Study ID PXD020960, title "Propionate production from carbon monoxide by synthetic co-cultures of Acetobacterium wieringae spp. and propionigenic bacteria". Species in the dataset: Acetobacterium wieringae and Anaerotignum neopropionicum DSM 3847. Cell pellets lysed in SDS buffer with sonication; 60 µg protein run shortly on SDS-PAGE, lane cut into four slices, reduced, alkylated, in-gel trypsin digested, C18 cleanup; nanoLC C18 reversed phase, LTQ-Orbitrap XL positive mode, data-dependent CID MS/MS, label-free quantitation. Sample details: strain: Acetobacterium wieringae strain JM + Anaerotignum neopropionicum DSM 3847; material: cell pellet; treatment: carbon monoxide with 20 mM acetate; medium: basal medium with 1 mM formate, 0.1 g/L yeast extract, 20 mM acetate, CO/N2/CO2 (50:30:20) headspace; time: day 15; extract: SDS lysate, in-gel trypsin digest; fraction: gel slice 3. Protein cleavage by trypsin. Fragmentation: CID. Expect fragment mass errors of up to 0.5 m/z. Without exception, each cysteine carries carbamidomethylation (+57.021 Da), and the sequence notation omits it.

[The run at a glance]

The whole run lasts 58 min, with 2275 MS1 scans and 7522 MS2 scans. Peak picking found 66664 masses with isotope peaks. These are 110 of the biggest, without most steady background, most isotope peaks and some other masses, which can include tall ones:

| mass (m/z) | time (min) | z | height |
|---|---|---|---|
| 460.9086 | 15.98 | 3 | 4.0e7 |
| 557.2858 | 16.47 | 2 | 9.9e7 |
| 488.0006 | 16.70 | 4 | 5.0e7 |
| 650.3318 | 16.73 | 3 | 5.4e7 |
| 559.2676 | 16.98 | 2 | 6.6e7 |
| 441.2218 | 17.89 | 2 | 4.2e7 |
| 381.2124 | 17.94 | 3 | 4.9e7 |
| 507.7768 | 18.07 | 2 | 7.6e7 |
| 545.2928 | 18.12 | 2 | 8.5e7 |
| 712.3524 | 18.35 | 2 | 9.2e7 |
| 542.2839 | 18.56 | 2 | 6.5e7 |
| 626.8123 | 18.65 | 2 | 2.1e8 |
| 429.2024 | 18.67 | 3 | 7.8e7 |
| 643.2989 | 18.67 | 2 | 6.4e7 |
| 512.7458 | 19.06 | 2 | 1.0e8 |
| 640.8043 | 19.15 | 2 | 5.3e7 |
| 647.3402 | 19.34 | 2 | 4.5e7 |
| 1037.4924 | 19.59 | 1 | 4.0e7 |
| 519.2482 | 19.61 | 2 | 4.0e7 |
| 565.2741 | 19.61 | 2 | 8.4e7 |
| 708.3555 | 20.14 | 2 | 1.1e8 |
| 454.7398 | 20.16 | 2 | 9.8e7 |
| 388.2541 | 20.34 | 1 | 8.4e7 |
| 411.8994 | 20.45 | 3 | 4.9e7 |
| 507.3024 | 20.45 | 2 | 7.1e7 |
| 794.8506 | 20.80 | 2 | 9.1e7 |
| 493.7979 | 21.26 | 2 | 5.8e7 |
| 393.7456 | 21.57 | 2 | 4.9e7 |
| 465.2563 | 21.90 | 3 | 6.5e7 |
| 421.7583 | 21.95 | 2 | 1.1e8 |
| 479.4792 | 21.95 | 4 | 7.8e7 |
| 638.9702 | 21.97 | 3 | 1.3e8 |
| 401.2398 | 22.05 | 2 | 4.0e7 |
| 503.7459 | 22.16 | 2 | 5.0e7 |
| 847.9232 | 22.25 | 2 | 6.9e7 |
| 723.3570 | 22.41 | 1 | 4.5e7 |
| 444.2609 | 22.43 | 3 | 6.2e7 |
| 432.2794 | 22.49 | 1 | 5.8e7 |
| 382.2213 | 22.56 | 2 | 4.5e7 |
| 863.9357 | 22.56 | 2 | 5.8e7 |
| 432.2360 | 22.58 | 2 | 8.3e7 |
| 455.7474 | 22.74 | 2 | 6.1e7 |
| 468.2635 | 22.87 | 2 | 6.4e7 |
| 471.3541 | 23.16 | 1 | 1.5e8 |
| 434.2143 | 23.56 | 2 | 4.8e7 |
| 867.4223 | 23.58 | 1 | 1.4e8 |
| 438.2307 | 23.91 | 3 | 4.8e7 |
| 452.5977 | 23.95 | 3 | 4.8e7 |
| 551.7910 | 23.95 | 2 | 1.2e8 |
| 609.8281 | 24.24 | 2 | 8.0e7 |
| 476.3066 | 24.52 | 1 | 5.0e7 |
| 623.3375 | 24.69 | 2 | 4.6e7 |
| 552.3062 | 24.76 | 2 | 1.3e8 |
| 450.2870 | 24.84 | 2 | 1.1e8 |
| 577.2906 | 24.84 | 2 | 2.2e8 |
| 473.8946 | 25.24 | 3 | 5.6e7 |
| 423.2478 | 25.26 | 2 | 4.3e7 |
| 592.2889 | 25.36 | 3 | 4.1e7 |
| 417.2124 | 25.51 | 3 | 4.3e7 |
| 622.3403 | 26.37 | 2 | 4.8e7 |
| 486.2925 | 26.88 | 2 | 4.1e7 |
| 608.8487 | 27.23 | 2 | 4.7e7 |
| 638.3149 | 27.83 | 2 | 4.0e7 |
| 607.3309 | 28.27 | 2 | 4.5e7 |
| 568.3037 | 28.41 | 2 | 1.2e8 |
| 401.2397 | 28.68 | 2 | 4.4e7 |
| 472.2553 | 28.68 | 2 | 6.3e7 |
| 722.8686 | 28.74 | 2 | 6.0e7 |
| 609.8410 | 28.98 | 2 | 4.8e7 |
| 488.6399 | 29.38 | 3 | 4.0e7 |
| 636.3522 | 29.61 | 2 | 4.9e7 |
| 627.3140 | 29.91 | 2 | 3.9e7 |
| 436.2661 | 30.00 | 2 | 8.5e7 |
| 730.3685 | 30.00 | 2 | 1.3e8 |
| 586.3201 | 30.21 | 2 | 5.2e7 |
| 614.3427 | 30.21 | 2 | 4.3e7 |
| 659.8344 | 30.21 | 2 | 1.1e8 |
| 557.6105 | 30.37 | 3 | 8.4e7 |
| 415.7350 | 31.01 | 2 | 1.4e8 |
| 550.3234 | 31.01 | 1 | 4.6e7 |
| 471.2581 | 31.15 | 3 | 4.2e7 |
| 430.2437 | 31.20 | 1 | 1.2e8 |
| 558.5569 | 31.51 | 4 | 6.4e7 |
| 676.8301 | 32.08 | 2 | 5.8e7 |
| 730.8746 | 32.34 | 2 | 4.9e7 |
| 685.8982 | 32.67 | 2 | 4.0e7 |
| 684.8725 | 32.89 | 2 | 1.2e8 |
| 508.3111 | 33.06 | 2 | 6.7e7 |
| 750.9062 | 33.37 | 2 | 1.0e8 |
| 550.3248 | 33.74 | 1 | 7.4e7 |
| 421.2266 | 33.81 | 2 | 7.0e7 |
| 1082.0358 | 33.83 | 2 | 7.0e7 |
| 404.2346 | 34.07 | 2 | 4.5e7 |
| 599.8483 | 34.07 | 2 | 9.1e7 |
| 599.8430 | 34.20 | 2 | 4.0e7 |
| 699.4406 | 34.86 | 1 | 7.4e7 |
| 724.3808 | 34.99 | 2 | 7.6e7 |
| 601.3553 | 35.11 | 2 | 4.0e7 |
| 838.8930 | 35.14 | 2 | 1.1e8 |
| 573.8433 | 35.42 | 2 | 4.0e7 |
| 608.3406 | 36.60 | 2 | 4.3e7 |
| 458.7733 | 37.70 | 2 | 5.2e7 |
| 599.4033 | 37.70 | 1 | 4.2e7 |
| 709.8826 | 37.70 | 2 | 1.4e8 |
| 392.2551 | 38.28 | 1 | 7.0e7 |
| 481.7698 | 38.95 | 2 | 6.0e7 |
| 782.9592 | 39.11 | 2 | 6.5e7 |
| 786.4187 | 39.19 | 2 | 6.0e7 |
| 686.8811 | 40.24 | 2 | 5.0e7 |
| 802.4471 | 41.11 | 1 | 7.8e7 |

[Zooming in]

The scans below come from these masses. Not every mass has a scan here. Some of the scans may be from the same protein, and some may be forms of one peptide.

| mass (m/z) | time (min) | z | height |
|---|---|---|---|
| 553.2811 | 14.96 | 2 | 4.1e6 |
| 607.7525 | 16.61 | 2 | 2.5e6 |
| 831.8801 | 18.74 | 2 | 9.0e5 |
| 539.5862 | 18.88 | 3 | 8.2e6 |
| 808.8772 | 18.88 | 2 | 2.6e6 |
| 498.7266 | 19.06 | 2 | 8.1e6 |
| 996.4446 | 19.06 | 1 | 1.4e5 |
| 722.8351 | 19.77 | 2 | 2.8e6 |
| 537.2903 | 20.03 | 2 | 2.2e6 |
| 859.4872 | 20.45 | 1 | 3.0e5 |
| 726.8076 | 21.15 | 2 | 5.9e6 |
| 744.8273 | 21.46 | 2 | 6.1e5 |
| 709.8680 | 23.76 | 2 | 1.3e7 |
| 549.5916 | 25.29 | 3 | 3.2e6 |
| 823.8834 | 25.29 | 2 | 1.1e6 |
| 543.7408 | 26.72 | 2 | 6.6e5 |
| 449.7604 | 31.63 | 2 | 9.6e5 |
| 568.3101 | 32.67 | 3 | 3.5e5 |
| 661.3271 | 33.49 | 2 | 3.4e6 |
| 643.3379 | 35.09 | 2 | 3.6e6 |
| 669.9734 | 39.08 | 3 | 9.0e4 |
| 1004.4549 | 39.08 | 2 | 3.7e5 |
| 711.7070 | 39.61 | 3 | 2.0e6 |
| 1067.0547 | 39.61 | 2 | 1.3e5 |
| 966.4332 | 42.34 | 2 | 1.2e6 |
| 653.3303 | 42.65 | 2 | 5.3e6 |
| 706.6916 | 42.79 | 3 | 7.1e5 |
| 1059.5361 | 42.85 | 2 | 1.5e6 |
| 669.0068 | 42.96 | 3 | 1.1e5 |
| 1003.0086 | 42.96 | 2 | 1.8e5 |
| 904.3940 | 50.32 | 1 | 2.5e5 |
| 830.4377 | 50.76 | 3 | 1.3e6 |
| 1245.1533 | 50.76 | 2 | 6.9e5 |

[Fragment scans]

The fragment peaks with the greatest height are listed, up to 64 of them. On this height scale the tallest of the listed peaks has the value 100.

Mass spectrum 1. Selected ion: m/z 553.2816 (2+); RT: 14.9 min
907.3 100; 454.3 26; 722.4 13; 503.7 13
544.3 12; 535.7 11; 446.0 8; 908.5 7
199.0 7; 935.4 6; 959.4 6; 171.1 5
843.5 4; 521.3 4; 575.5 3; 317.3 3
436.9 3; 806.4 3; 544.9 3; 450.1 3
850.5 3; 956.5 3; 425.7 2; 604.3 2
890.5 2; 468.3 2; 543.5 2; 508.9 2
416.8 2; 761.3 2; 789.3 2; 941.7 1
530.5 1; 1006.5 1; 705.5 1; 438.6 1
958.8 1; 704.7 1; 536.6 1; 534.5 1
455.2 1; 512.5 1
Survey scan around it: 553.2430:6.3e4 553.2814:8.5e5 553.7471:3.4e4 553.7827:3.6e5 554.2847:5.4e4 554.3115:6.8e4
Putative IDs:
1. VVGQM[+15.9949]EEGLK	high
Protein: Triosephosphate isomerase (tpiA, A0ABY6HKB3, Acetobacterium wieringae)
Explained peaks:
ion	m/z
a2	171.1
b2	199.0
y3	317.3
y7++	425.7
y8++	454.3
y9++	503.7
p-H2O++	544.3
y5	575.5
y6	722.4
y7	850.5
y8-NH3	890.5
y8	907.3
y8 iso1	908.5
b9	959.4

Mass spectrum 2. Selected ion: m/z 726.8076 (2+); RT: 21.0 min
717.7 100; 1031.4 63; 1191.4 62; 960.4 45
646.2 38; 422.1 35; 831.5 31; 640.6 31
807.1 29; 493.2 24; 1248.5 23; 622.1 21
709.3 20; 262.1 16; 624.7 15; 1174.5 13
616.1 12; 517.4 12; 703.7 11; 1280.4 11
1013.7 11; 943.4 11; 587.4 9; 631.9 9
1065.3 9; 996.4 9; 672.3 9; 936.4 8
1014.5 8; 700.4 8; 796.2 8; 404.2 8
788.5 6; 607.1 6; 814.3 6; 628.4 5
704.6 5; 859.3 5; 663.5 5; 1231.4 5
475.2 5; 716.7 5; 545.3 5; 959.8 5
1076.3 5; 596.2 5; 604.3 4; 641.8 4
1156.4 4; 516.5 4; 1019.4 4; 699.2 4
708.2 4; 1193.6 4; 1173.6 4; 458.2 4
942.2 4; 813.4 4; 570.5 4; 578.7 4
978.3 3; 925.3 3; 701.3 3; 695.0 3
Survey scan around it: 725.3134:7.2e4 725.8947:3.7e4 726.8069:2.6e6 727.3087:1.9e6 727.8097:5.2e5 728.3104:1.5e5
Putative IDs:
1. TASKEEANEACGW	high
Protein: Triosephosphate isomerase (tpiA, A0ABY6HKB3, Acetobacterium wieringae)
Explained peaks:
ion	m/z
y2	262.1
y3-H2O	404.2
y3	422.1
y4-H2O	475.2
y4	493.2
b5	517.4
y5-H2O	604.3
y5	622.1
b12++	624.7
b6-H2O	628.4
y11-H2O++	631.9
y11++	640.6
b6	646.2
b7-H2O	699.2
b7-NH3	700.4
b7-NH3 iso1	701.3
p-H2O++	717.7
y7	807.1
b8-H2O	813.4
b8-NH3	814.3
b8	831.5
y8	936.4
b9-NH3	943.4
b9	960.4
b10	1031.4
y9	1065.3
b11-H2O	1173.6
b11-NH3	1174.5
b11	1191.4
y10	1193.6
b12-NH3	1231.4
b12	1248.5
y11	1280.4

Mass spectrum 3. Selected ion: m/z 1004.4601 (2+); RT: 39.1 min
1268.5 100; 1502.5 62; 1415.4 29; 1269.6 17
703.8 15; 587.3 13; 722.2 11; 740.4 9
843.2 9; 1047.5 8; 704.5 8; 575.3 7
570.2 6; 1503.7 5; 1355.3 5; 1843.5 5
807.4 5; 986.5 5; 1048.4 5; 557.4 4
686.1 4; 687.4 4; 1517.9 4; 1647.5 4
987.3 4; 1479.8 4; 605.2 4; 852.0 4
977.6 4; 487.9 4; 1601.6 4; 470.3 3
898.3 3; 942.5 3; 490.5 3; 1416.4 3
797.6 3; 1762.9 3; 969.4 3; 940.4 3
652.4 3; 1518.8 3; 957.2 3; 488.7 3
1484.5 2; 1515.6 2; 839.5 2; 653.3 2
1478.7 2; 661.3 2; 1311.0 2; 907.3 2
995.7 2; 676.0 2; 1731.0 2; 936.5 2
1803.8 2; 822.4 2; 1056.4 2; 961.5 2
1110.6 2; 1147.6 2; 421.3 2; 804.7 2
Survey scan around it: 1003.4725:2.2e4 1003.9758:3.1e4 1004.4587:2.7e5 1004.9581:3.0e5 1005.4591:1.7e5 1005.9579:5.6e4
Putative IDs:
1. GFTTVSFPDSANMYEDVK	high
Protein: Glutamine-binding periplasmic protein (glnH, A0A1F2PFG8, Acetobacterium wieringae)
Explained peaks:
ion	m/z
b6-H2O	575.3
b7-H2O	722.2
b7	740.4
y15-H2O++ or y15-NH3++	843.2
y15++	852.0
y7	898.3
y8	969.4
y9	1056.4
y11	1268.5
y11 iso1	1269.6
b13	1355.3
y12	1415.4
y12 iso1	1416.4
y13-H2O	1484.5
y13	1502.5
y13 iso1	1503.7
y14	1601.6
b15	1647.5
y16	1803.8
b17-H2O	1843.5

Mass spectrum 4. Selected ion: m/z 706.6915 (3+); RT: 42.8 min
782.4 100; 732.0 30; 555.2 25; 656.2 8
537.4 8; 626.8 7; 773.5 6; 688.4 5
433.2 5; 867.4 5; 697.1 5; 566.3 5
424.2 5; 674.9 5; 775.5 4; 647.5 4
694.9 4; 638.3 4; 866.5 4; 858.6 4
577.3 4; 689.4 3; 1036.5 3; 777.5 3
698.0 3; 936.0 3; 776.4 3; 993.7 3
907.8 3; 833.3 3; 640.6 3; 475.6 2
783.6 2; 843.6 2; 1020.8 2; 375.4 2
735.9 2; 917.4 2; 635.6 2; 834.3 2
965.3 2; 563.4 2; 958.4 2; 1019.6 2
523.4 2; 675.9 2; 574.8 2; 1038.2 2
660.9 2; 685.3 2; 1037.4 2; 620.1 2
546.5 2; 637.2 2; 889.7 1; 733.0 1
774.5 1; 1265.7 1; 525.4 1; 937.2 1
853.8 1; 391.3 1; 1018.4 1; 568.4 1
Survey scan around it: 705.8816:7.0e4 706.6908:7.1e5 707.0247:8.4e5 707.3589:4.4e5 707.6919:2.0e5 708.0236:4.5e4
Putative IDs:
1. ALSLGITPIVCCGETLEER	high
Protein: Triosephosphate isomerase (tpiA, A0ABY6HKB3, Acetobacterium wieringae)
Explained peaks:
ion	m/z
b5-H2O	424.2
y3	433.2
b6-H2O	537.4
b6	555.2
b11++	563.4
y9++	577.3
y10++	626.8
b7-H2O	638.3
y5	647.5
b7	656.2
y12++	732.0
y13++	782.4
y7	833.3
b16++	843.6
b9	866.5
y15++	867.4

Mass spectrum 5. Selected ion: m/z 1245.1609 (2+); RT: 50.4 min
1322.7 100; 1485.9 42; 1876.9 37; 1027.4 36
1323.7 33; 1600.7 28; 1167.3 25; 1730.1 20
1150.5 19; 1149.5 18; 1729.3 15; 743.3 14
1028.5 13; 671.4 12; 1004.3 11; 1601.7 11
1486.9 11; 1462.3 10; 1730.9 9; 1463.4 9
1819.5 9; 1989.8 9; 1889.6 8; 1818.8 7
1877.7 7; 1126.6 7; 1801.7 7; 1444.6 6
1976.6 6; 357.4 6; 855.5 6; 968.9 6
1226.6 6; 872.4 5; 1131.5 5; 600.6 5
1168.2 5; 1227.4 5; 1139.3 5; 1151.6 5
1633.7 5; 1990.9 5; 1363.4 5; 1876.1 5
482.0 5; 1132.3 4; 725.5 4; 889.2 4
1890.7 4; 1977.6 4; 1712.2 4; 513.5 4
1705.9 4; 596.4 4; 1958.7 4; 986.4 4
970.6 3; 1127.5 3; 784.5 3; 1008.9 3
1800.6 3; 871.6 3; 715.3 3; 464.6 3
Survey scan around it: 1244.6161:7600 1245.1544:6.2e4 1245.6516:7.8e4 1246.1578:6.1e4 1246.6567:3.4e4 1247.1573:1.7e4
Putative IDs:
1. AGNSVALFEDYPVVGDAIASGVPLK	fairly high
Protein: Glutamine-binding periplasmic protein (glnH, A0A1F2PFG8, Acetobacterium wieringae)
Explained peaks:
ion	m/z
b6-H2O	482.0
y7	671.4
b8-NH3 or y15++	743.3
y8	784.5
y9	855.5
b9-NH3	872.4
b9	889.2
y10	970.6
b10-H2O	986.4
b10	1004.3
y11	1027.4
y11 iso1	1028.5
y12	1126.6
y12 iso1	1127.5
a11	1139.3
b11-H2O	1149.5
b11-NH3	1150.5
b11-NH3 iso1	1151.6
b11	1167.3
b11 iso1	1168.2
y14	1322.7
y14 iso1	1323.7
b13	1363.4
b14-H2O	1444.6
b14	1462.3
b14 iso1	1463.4
y15	1485.9
y15 iso1	1486.9
y16	1600.7
y16 iso1	1601.7
b17	1705.9
b18-NH3	1801.7
b18	1818.8
y18	1876.9
y18 iso1	1877.7
b19	1889.6
b19 iso1	1890.7
b20-H2O	1958.7
y19	1989.8
y19 iso1	1990.9

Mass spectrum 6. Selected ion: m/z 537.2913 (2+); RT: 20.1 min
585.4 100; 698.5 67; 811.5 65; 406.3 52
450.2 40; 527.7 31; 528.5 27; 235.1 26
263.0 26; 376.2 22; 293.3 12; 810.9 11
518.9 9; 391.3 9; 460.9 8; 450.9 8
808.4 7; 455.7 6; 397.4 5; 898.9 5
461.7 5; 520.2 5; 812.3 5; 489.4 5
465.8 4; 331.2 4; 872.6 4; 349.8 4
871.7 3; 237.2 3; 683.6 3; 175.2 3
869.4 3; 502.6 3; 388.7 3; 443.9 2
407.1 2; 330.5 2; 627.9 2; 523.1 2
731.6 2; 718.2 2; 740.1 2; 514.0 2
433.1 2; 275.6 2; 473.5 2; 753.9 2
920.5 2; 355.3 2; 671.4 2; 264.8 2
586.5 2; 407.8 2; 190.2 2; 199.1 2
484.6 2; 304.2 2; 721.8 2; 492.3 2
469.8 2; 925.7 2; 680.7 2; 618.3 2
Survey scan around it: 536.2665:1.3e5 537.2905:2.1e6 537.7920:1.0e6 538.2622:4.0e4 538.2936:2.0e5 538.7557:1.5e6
Putative IDs:
1. YVLIGHSER	high
Protein: Triosephosphate isomerase (tpiA, A0ABY6HKB3, Acetobacterium wieringae)
Explained peaks:
ion	m/z
y1	175.2
a2	235.1
b2	263.0
y5++	293.3
y6++	349.8
b3	376.2
y3	391.3
y7++	406.3
b8++	450.2
b4	489.4
y5	585.4
y5 iso1	586.5
b6	683.6
y6	698.5
y7	811.5
y7 iso1	812.3

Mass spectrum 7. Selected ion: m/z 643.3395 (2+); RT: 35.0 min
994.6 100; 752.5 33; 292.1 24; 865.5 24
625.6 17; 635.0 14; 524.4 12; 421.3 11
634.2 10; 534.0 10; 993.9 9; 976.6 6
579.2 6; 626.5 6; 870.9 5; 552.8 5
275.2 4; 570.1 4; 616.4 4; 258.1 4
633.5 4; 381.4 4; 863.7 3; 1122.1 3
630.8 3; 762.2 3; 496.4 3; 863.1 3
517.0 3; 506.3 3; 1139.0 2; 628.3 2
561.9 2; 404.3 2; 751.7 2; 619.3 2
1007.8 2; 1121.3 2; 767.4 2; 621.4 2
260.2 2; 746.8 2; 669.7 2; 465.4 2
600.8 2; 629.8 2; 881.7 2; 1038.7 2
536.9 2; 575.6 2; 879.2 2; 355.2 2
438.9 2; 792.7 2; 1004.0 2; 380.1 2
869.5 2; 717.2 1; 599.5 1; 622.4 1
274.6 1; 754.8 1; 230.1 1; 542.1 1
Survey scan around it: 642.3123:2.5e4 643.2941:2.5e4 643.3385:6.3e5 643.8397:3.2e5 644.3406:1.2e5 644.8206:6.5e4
Putative IDs:
1. YQEILDTYIK	high
Protein: Glutamine-binding periplasmic protein (glnH, A0A1F2PFG8, Acetobacterium wieringae)
Explained peaks:
ion	m/z
y2	260.2
b2-NH3	275.2
b2	292.1
b3-NH3	404.3
b3	421.3
y4	524.4
b4	534.0
y9++	561.9
a5	619.3
y5-H2O	621.4
p-H2O++	634.2
y6	752.5
y7	865.5
y8-H2O	976.6
y8	994.6

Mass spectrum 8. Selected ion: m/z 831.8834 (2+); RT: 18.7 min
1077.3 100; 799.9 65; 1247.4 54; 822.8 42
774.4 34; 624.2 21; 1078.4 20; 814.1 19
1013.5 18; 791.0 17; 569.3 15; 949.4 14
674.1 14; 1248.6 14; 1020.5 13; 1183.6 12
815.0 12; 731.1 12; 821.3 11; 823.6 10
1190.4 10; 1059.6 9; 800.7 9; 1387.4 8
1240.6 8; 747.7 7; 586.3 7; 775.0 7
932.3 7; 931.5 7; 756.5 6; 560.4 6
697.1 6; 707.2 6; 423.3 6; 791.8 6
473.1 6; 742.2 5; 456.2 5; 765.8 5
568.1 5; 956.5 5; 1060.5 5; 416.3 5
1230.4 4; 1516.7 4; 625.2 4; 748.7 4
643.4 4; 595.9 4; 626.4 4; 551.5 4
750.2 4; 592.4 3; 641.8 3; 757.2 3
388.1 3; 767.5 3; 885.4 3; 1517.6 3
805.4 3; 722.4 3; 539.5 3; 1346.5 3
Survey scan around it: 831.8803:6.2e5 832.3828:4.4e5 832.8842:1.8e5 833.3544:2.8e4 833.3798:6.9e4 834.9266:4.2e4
Putative IDs:
1. DSNVGIGAQNM[+15.9949]HFEK	high
Protein: Triosephosphate isomerase (tpiA, A0ABY6HKB3, Acetobacterium wieringae)
Explained peaks:
ion	m/z
a4	388.1
b4	416.3
y3	423.3
b5-NH3	456.2
b5	473.1
y4	560.4
b6-H2O	568.1
b6-NH3	569.3
b6	586.3
y10++	595.9
y11++	624.2
b7	643.4
y12++	674.1
y5	707.2
y13++	731.1
y14++	774.4
y6	821.3
p-H2O++	822.8
y7-NH3	932.3
y7	949.4
b10	956.5
y8	1020.5
y9	1077.3
y9 iso1	1078.4
y10	1190.4
y11-NH3	1230.4
b12	1240.6
y11	1247.4
y11 iso1	1248.6
y12	1346.5
b13	1387.4
b14	1516.7
b14 iso1	1517.6

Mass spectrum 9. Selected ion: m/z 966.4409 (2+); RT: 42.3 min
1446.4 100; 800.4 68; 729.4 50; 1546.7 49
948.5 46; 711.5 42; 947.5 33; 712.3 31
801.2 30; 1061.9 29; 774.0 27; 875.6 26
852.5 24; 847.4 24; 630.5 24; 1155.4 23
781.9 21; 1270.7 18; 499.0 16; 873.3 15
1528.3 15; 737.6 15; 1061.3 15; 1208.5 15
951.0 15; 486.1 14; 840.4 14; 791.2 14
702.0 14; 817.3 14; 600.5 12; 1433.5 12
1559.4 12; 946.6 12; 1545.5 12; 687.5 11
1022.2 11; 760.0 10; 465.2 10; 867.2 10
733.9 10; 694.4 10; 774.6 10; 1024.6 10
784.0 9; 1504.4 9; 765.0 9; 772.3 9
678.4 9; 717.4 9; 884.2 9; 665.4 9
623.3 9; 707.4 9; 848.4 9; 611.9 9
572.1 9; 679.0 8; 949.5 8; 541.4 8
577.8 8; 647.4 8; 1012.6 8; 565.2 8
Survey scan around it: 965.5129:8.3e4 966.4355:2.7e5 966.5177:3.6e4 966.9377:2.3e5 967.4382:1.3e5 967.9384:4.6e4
Putative IDs: unknown

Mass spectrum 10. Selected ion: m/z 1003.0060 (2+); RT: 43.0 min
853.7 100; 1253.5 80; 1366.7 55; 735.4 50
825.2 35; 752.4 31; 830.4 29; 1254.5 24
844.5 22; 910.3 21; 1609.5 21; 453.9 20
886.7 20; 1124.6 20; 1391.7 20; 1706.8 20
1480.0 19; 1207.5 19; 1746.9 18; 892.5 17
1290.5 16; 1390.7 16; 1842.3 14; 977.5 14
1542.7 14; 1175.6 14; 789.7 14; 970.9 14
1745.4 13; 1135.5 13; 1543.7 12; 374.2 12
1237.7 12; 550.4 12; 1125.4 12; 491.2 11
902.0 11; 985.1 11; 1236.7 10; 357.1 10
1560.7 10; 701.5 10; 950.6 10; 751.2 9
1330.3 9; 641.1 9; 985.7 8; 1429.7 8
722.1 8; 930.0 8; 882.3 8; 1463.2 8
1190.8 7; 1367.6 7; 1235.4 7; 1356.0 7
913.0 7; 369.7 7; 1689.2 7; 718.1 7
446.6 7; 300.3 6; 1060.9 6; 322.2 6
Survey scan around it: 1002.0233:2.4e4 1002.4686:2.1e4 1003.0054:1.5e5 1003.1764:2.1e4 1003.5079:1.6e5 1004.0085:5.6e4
Putative IDs:
1. GQNPELIEM[+15.9949]FNTGLANLK	high
Protein: Glutamine-binding periplasmic protein (glnH, A0A1F2PFG8, Acetobacterium wieringae)
Explained peaks:
ion	m/z
b3	300.3
y3-NH3	357.1
y3	374.2
b7-NH3	735.4
b7	752.4
y8	830.4
y15++	853.7
y9	977.5
y10	1124.6
b10	1175.6
y11-H2O	1235.4
y11	1253.5
y11 iso1	1254.5
y12	1366.7
y12 iso1	1367.6
b12	1390.7
b13-H2O	1429.7
y13	1480.0
b14-H2O	1542.7
b14	1560.7

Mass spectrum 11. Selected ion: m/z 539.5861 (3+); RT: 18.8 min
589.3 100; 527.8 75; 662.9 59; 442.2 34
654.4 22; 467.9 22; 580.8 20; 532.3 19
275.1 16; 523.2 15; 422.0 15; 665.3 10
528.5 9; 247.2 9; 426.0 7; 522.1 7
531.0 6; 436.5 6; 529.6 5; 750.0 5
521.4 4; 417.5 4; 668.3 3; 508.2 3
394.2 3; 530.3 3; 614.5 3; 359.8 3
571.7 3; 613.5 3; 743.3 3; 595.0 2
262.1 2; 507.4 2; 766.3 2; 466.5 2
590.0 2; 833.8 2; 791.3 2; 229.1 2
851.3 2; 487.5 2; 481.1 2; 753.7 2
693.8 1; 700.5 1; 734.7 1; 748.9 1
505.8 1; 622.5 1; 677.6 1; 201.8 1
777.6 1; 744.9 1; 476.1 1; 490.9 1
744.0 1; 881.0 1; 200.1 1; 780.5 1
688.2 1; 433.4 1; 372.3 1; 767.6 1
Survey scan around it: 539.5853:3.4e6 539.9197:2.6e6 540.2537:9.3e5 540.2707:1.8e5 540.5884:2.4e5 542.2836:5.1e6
Putative IDs:
1. EYFNETDETVNKK	high
Protein: Triosephosphate isomerase (tpiA, A0ABY6HKB3, Acetobacterium wieringae)
Explained peaks:
ion	m/z
y2 or b2-H2O	275.1
y6++	359.8
y7++	417.5
b3-H2O	422.0
y11+++	442.2
y8++	467.9
y9-H2O++	523.2
y9++	532.3
y5	589.3
y11++	662.9
b5-H2O	665.3
b6-H2O	766.3

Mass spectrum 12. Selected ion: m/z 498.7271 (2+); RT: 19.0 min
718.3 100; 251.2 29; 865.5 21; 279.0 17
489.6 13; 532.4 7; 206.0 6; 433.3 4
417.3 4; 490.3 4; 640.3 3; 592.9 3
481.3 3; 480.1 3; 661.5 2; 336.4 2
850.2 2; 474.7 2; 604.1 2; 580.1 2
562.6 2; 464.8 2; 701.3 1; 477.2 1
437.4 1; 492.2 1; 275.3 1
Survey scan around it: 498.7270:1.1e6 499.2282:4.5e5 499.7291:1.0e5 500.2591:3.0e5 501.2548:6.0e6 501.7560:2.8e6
Putative IDs:
1. MFGEDAAQK	high
Protein: Triosephosphate isomerase (tpiA, A0ABY6HKB3, Acetobacterium wieringae)
Explained peaks:
ion	m/z
a2	251.2
b2	279.0
y4	417.3
y8++	433.3
p-H2O++	489.6
y5	532.4
y6	661.5
y7	718.3
b8	850.2
y8	865.5

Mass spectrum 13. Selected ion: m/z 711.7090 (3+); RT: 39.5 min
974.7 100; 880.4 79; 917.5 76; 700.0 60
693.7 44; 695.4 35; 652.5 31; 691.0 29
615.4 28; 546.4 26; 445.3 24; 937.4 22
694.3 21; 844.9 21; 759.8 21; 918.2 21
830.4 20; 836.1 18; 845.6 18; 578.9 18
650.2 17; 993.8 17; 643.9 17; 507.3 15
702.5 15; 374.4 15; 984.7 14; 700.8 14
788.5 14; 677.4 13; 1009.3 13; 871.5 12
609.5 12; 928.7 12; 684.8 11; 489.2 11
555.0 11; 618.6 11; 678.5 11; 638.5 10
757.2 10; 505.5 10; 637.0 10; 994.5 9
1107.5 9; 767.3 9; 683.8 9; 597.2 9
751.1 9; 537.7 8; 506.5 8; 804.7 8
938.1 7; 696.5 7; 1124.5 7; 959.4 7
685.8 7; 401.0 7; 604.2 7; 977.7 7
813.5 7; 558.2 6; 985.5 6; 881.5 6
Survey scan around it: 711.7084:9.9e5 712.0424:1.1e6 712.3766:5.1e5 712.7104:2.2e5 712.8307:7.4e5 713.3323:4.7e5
Against scan 10, this peptide measures about 128.11 Da heavier. Recurring here: that scan's y3, y8, y9 and y10.
Putative IDs:
1. KGQNPELIEM[+15.9949]FNTGLANLK	high
Protein: Glutamine-binding periplasmic protein (glnH, A0A1F2PFG8, Acetobacterium wieringae)
Explained peaks:
ion	m/z
y3	374.4
y4	445.3
y9++	489.2
b9++	505.5
b5-H2O	507.3
y5	558.2
b10++	578.9
y6	615.4
b11++	652.5
y12++	683.8
b13-H2O++	751.1
b13++	759.8
b7	767.3
b14++	788.5
y14++	804.7
y8-NH3	813.5
y8	830.4
b15-H2O++	836.1
b8 or b16++	880.4
b17++	937.4
y9-H2O	959.4
y17++	974.7
y9	977.7
y10	1124.5

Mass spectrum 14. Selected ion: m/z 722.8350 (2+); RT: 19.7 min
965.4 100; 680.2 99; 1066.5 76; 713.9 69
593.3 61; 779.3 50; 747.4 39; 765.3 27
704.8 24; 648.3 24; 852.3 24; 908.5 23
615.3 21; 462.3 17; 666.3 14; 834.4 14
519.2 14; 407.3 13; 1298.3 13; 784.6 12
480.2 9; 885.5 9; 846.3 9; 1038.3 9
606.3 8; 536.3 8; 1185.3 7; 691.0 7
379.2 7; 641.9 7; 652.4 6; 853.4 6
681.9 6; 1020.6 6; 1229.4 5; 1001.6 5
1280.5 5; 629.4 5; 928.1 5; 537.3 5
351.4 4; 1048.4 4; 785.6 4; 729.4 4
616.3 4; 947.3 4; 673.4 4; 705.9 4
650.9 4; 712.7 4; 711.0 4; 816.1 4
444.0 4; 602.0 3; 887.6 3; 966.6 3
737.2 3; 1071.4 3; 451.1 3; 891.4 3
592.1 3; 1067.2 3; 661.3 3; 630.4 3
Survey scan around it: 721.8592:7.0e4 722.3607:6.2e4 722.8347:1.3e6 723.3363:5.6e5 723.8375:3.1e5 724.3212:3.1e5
Putative IDs:
1. SGAYTGEVSGEM[+15.9949]LK	high
Protein: Triosephosphate isomerase (tpiA, A0ABY6HKB3, Acetobacterium wieringae)
Explained peaks:
ion	m/z
b4	379.2
y3	407.3
b5-H2O	462.3
b5	480.2
b6-H2O or y4-NH3	519.2
y4	536.3
y5	593.3
y11++	615.3
b7-H2O	648.3
y12++	650.9
b7	666.3
y6	680.2
p-H2O++	713.9
b8-H2O	747.4
b8	765.3
y7	779.3
b9-H2O	834.4
b9	852.3
b9 iso1	853.4
y8	908.5
y9-H2O	947.3
y9	965.4
y9 iso1	966.6
b11	1038.3
y10-H2O	1048.4
y10	1066.5
b12	1185.3
y11	1229.4
b13-H2O	1280.5
b13	1298.3

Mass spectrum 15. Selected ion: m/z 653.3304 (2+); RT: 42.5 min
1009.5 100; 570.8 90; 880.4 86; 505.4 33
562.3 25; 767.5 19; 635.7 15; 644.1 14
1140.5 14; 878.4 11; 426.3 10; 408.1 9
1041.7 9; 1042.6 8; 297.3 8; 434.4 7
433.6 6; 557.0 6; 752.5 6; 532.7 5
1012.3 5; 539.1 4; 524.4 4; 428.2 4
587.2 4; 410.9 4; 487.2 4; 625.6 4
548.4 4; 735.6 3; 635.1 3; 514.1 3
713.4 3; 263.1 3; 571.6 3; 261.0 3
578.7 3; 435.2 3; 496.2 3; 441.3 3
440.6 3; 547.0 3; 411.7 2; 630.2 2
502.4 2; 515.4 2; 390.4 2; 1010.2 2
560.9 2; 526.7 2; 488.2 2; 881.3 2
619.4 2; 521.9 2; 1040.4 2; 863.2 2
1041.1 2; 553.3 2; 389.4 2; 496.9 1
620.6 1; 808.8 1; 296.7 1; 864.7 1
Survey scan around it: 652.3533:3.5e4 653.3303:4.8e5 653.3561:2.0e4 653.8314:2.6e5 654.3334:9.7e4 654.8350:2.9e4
Putative IDs:
1. KGQNPELIEMF	fairly high
2. KGQNPELLEMF	very low
Protein: Glutamine-binding periplasmic protein (glnH, A0A1F2PFG8, Acetobacterium wieringae)
Explained peaks for the first candidate:
ion	m/z
y2 or b3-NH3	297.3
y3-H2O	408.1
y3	426.3
b4	428.2
b9++	505.4
y4	539.1
b10++	570.8
p-H2O++	644.1
b7	767.5
y7	878.4
b8	880.4
b8 iso1	881.3
b9	1009.5
b10	1140.5

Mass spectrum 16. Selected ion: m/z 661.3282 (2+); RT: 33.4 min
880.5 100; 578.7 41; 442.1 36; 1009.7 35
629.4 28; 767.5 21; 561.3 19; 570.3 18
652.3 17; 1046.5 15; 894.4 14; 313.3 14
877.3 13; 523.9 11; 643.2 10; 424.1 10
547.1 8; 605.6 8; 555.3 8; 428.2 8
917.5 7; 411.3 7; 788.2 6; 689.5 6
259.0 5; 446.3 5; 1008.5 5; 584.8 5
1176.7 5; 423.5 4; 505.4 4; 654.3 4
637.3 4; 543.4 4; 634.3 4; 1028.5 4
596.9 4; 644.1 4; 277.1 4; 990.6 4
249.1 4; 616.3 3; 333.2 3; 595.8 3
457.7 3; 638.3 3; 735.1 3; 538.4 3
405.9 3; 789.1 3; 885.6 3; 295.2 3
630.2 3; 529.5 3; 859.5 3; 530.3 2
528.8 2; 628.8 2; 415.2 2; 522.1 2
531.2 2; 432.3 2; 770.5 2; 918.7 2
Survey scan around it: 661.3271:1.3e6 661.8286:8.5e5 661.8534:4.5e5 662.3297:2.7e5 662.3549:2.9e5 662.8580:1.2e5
Relative to scan 15, this peptide measures about 16.00 Da heavier. Recurring here: scan 15's b4, b7, b8 and b9. Shifted by that mass, divided by the ion's charge: scan 15's b10++ to 578.7, y3 to 442.1, y4 to 555.3, y7 to 894.4.
Putative IDs:
1. KGQNPELIEM[+15.9949]F	fairly high
2. KGQNPELLEM[+15.9949]F	very low
Protein: Glutamine-binding periplasmic protein (glnH, A0A1F2PFG8, Acetobacterium wieringae)
Explained peaks for the first candidate:
ion	m/z
y2-H2O	295.2
y2	313.3
b4-NH3	411.3
y3-H2O	424.1
b4	428.2
y3	442.1
y4	555.3
b10++	578.7
b6-NH3	637.3
p-H2O++	652.3
b6	654.3
b7	767.5
b8	880.5
y7	894.4
y8-H2O	990.6
y8	1008.5
b9	1009.7

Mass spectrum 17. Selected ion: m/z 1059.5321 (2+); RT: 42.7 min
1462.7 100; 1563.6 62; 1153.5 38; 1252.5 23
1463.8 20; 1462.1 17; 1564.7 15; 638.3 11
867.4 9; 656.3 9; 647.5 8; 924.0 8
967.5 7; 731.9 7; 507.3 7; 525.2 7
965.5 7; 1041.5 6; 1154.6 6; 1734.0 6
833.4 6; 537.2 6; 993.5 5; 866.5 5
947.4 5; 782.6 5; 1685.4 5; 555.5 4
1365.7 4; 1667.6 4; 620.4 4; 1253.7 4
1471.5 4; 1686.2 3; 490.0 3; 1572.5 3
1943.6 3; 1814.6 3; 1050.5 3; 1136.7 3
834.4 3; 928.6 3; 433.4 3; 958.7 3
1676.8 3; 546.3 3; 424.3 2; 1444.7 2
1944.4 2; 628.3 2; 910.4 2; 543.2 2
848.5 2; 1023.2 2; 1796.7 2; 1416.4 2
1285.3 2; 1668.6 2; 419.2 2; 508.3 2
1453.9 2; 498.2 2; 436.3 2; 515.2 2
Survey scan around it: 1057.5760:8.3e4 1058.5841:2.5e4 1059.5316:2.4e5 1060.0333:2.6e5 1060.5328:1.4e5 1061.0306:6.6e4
The same neutral mass as scan 4, at another charge and at about the same time. Shared peaks include scan 4's b7, b9, y3, y5, y7, y12++, y13++ and y15++.
Putative IDs:
1. ALSLGITPIVCCGETLEER	high
Protein: Triosephosphate isomerase (tpiA, A0ABY6HKB3, Acetobacterium wieringae)
Explained peaks:
ion	m/z
b5-H2O	424.3
y3	433.4
b6-H2O	537.2
y4	546.3
b6	555.5
a7	628.3
b7-H2O	638.3
y5	647.5
b7	656.3
y12++	731.9
y13++	782.6
y7	833.4
y7 iso1	834.4
b9-H2O	848.5
b9	866.5
y15++	867.4
y16++	924.0
b10	965.5
y17++	967.5
y8	993.5
p-H2O++	1050.5
y9	1153.5
y9 iso1	1154.6
y10	1252.5
y11	1365.7
y12-H2O	1444.7
y12	1462.7
y12 iso1	1463.8
y13	1563.6
y13 iso1	1564.7
y14	1676.8
y15	1734.0

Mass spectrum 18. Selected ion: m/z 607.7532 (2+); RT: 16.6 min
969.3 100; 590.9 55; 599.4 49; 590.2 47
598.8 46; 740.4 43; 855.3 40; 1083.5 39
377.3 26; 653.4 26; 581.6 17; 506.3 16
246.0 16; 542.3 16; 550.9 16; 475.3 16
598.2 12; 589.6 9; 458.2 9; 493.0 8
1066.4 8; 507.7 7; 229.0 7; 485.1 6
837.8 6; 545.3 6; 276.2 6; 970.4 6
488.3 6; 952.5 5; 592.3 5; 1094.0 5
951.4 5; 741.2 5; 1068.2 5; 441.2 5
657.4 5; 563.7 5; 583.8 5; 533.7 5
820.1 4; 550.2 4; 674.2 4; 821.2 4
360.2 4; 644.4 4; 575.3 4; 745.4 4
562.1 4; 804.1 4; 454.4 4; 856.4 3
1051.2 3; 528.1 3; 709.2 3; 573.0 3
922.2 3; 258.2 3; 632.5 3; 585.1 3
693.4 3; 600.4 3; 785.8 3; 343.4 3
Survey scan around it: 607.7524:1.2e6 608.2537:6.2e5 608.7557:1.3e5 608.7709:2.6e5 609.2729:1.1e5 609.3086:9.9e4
Putative IDs:
1. MNNDSFETEK	high
Protein: Triosephosphate isomerase (tpiA, A0ABY6HKB3, Acetobacterium wieringae)
Explained peaks:
ion	m/z
b2-NH3	229.0
b2	246.0
y2-H2O	258.2
y2	276.2
y3	377.3
b4-NH3	458.2
b4	475.3
y4-H2O	488.3
y4	506.3
y9++	542.3
b5-NH3	545.3
b5	562.1
p-H2O++	598.8
y5	653.4
b6	709.2
y6	740.4
y6 iso1	741.2
y7	855.3
y7 iso1	856.4
b8-NH3	922.2
y8-H2O	951.4
y8	969.3
y8 iso1	970.4
y9-NH3	1066.4
y9	1083.5

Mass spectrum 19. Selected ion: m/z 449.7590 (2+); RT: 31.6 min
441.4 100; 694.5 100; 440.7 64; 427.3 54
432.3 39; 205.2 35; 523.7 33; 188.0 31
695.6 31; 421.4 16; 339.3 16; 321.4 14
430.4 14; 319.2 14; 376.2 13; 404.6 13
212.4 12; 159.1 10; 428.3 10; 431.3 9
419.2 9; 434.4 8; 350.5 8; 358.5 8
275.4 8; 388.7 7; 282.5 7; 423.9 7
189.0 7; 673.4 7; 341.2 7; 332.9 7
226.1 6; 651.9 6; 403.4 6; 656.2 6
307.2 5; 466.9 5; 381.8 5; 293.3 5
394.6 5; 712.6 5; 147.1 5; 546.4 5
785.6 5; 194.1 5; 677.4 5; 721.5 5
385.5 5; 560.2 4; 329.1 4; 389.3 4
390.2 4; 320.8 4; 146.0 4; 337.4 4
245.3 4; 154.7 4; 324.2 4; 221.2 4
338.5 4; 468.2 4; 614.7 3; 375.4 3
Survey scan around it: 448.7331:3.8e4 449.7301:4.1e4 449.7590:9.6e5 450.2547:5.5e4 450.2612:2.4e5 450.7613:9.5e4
Putative IDs:
1. KPIIAGNW	fairly high
Protein: Triosephosphate isomerase (tpiA, A0ABY6HKB3, Acetobacterium wieringae)
Explained peaks:
ion	m/z
Imm-W	159.1
y1	205.2
y2	319.2
b3	339.3
y3	376.2
b4-H2O	434.4
p-H2O++	440.7
y5	560.2
y6	673.4
b7-NH3	677.4
b7	694.5
b7 iso1	695.6

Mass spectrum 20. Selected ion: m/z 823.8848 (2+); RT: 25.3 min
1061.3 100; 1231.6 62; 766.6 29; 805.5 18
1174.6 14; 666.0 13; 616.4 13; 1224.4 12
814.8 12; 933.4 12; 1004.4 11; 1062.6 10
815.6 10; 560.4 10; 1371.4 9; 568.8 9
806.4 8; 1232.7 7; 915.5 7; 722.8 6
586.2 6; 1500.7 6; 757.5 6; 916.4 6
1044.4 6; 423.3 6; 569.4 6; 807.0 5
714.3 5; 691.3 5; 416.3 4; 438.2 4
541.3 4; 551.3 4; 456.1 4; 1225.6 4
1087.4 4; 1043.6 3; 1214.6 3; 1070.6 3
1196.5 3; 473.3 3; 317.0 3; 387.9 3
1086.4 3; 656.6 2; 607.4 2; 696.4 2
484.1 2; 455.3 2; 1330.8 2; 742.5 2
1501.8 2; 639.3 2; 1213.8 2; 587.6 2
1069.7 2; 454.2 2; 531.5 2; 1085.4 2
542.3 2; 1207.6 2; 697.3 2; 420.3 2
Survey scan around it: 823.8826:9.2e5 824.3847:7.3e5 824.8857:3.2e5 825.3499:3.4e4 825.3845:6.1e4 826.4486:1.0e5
Compared with scan 8, the neutral mass is about 16.00 Da lighter. The peaks in common include scan 8's b4, b5, b6, y3 and y4. Shifted by that mass: that scan's b12 to 1224.4, b13 to 1371.4, b14 to 1500.7, y5 to 691.3, y6 to 805.5.
Putative IDs:
1. DSNVGIGAQNMHFEK	high
Protein: Triosephosphate isomerase (tpiA, A0ABY6HKB3, Acetobacterium wieringae)
Explained peaks:
ion	m/z
b3	317.0
b4	416.3
y3	423.3
b5-H2O	455.3
b5-NH3	456.1
b5	473.3
y4	560.4
b6-NH3	569.4
b6	586.2
y11++	616.4
y12++	666.0
y5	691.3
b8-H2O	696.4
b8	714.3
y14++	766.6
y6	805.5
y6 iso1	806.4
p-H2O++	814.8
y7-H2O	915.5
y7	933.4
y8	1004.4
y9-H2O	1043.6
y9-NH3	1044.4
y9	1061.3
b11-NH3	1070.6
b11	1087.4
y10	1174.6
a12	1196.5
b12-NH3	1207.6
y11-NH3	1214.6
b12	1224.4
y11	1231.6
y11 iso1	1232.7
y12	1330.8
b13	1371.4
b14	1500.7
b14 iso1	1501.8

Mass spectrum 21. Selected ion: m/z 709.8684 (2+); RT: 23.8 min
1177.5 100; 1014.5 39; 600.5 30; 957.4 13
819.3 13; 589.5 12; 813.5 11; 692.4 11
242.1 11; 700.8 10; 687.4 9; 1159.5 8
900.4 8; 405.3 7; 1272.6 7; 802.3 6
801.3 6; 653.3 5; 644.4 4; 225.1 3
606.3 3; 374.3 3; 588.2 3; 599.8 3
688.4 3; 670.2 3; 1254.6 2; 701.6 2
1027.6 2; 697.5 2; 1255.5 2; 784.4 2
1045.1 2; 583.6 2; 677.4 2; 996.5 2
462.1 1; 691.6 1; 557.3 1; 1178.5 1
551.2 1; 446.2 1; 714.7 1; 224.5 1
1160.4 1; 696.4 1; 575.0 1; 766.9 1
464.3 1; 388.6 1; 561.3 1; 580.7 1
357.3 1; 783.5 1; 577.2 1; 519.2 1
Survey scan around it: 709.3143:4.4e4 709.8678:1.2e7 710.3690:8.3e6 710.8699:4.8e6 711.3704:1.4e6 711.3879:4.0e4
Putative IDs:
1. IQYGGSVNPENIK	high
Protein: Triosephosphate isomerase (tpiA, A0ABY6HKB3, Acetobacterium wieringae)
Explained peaks:
ion	m/z
b2-NH3	225.1
b2	242.1
y3	374.3
b3	405.3
b6-H2O	588.2
y11++	589.5
y5	600.5
b6	606.3
y12-H2O++	644.4
y12++	653.3
b7-H2O	687.4
p-H2O++	700.8
b8-H2O	801.3
b8-NH3	802.3
y7	813.5
b8	819.3
y8	900.4
y9	957.4
y10	1014.5
b10-H2O	1027.6
b11	1159.5
y11	1177.5
y11 iso1	1178.5
b12-H2O	1254.6
b12	1272.6

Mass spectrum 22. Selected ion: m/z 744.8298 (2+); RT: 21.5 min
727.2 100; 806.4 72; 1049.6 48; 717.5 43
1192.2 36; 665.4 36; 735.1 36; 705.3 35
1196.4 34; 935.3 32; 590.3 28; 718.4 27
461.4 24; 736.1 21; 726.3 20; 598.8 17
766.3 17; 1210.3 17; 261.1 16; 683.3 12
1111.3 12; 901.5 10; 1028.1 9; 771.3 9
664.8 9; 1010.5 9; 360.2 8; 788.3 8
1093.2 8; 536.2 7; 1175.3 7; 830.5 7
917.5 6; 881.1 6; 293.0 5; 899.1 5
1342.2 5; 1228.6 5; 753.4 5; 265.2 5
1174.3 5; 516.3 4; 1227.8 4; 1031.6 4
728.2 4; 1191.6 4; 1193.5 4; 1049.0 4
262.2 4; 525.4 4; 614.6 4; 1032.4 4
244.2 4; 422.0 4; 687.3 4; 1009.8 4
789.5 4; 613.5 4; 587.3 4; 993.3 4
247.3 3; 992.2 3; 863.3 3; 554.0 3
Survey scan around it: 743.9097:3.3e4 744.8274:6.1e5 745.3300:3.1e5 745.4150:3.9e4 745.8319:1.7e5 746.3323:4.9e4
Putative IDs:
1. EYFNETDETVNK	high
Protein: Triosephosphate isomerase (tpiA, A0ABY6HKB3, Acetobacterium wieringae)
Explained peaks:
ion	m/z
y2-NH3	244.2
y2	261.1
a2	265.2
b2	293.0
y3	360.2
b3-H2O	422.0
y4	461.4
y9++	525.4
b4-H2O	536.2
b4	554.0
y5	590.3
y10++	598.8
b5-H2O	665.4
b5	683.3
y6-H2O	687.3
y6	705.3
b6-H2O	766.3
y7-H2O	788.3
y7	806.4
y8-H2O	917.5
y8	935.3
b8-H2O	1010.5
y9-H2O	1031.6
y9	1049.6
b9-H2O	1111.3
y10	1196.4
b10-H2O	1210.3
b10	1228.6

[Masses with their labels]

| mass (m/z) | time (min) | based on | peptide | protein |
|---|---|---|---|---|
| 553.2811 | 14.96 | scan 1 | VVGQM[+15.9949]EEGLK | tpiA |
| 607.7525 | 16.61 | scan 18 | MNNDSFETEK | tpiA |
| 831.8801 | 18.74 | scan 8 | DSNVGIGAQNM[+15.9949]HFEK | tpiA |
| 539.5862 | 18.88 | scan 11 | EYFNETDETVNKK | tpiA |
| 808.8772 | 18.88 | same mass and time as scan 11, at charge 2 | EYFNETDETVNKK | tpiA |
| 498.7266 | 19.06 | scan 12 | MFGEDAAQK | tpiA |
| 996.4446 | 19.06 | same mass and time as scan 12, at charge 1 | MFGEDAAQK | tpiA |
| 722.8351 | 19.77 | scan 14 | SGAYTGEVSGEM[+15.9949]LK | tpiA |
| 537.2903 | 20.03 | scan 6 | YVLIGHSER | tpiA |
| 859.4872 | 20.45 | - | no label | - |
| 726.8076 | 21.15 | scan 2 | TASKEEANEACGW | tpiA |
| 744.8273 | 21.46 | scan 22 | EYFNETDETVNK | tpiA |
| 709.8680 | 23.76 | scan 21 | IQYGGSVNPENIK | tpiA |
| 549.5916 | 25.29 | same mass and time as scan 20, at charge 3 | DSNVGIGAQNMHFEK | tpiA |
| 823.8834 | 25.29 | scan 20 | DSNVGIGAQNMHFEK | tpiA |
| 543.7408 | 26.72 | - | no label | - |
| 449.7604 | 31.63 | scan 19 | KPIIAGNW | tpiA |
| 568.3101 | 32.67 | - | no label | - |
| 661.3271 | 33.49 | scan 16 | KGQNPELIEM[+15.9949]F | glnH |
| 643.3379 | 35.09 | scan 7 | YQEILDTYIK | glnH |
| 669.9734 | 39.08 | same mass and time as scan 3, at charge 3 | GFTTVSFPDSANMYEDVK | glnH |
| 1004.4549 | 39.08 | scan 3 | GFTTVSFPDSANMYEDVK | glnH |
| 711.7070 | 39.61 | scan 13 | KGQNPELIEM[+15.9949]FNTGLANLK | glnH |
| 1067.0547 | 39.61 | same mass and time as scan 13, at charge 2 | KGQNPELIEM[+15.9949]FNTGLANLK | glnH |
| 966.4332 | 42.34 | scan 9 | no label | - |
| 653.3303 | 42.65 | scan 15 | KGQNPELIEMF | glnH |
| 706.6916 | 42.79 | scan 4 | ALSLGITPIVCCGETLEER | tpiA |
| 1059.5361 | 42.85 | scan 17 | ALSLGITPIVCCGETLEER | tpiA |
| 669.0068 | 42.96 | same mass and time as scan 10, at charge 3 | GQNPELIEM[+15.9949]FNTGLANLK | glnH |
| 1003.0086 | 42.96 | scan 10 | GQNPELIEM[+15.9949]FNTGLANLK | glnH |
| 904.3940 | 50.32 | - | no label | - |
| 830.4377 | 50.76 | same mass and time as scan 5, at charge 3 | AGNSVALFEDYPVVGDAIASGVPLK | glnH |
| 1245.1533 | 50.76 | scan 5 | AGNSVALFEDYPVVGDAIASGVPLK | glnH |

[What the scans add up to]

- Scans 1, 2, 4, 6, 8, 11, 12, 14, 17, 18, 19, 20, 21 and 22: 12 peptides of Triosephosphate isomerase (tpiA, A0ABY6HKB3, Acetobacterium wieringae). These scans cover residues 3-10, 12-21, 55-83, 89-97, 99-111, 115-133, 142-151, 174-186, 194-202 and 205-217 of its 245 residues.
- Scans 3, 5, 7, 10, 13, 15 and 16: 6 peptides of Glutamine-binding periplasmic protein (glnH, A0A1F2PFG8, Acetobacterium wieringae). These scans cover residues 164-206, 223-241 and 246-255 of its 256 residues.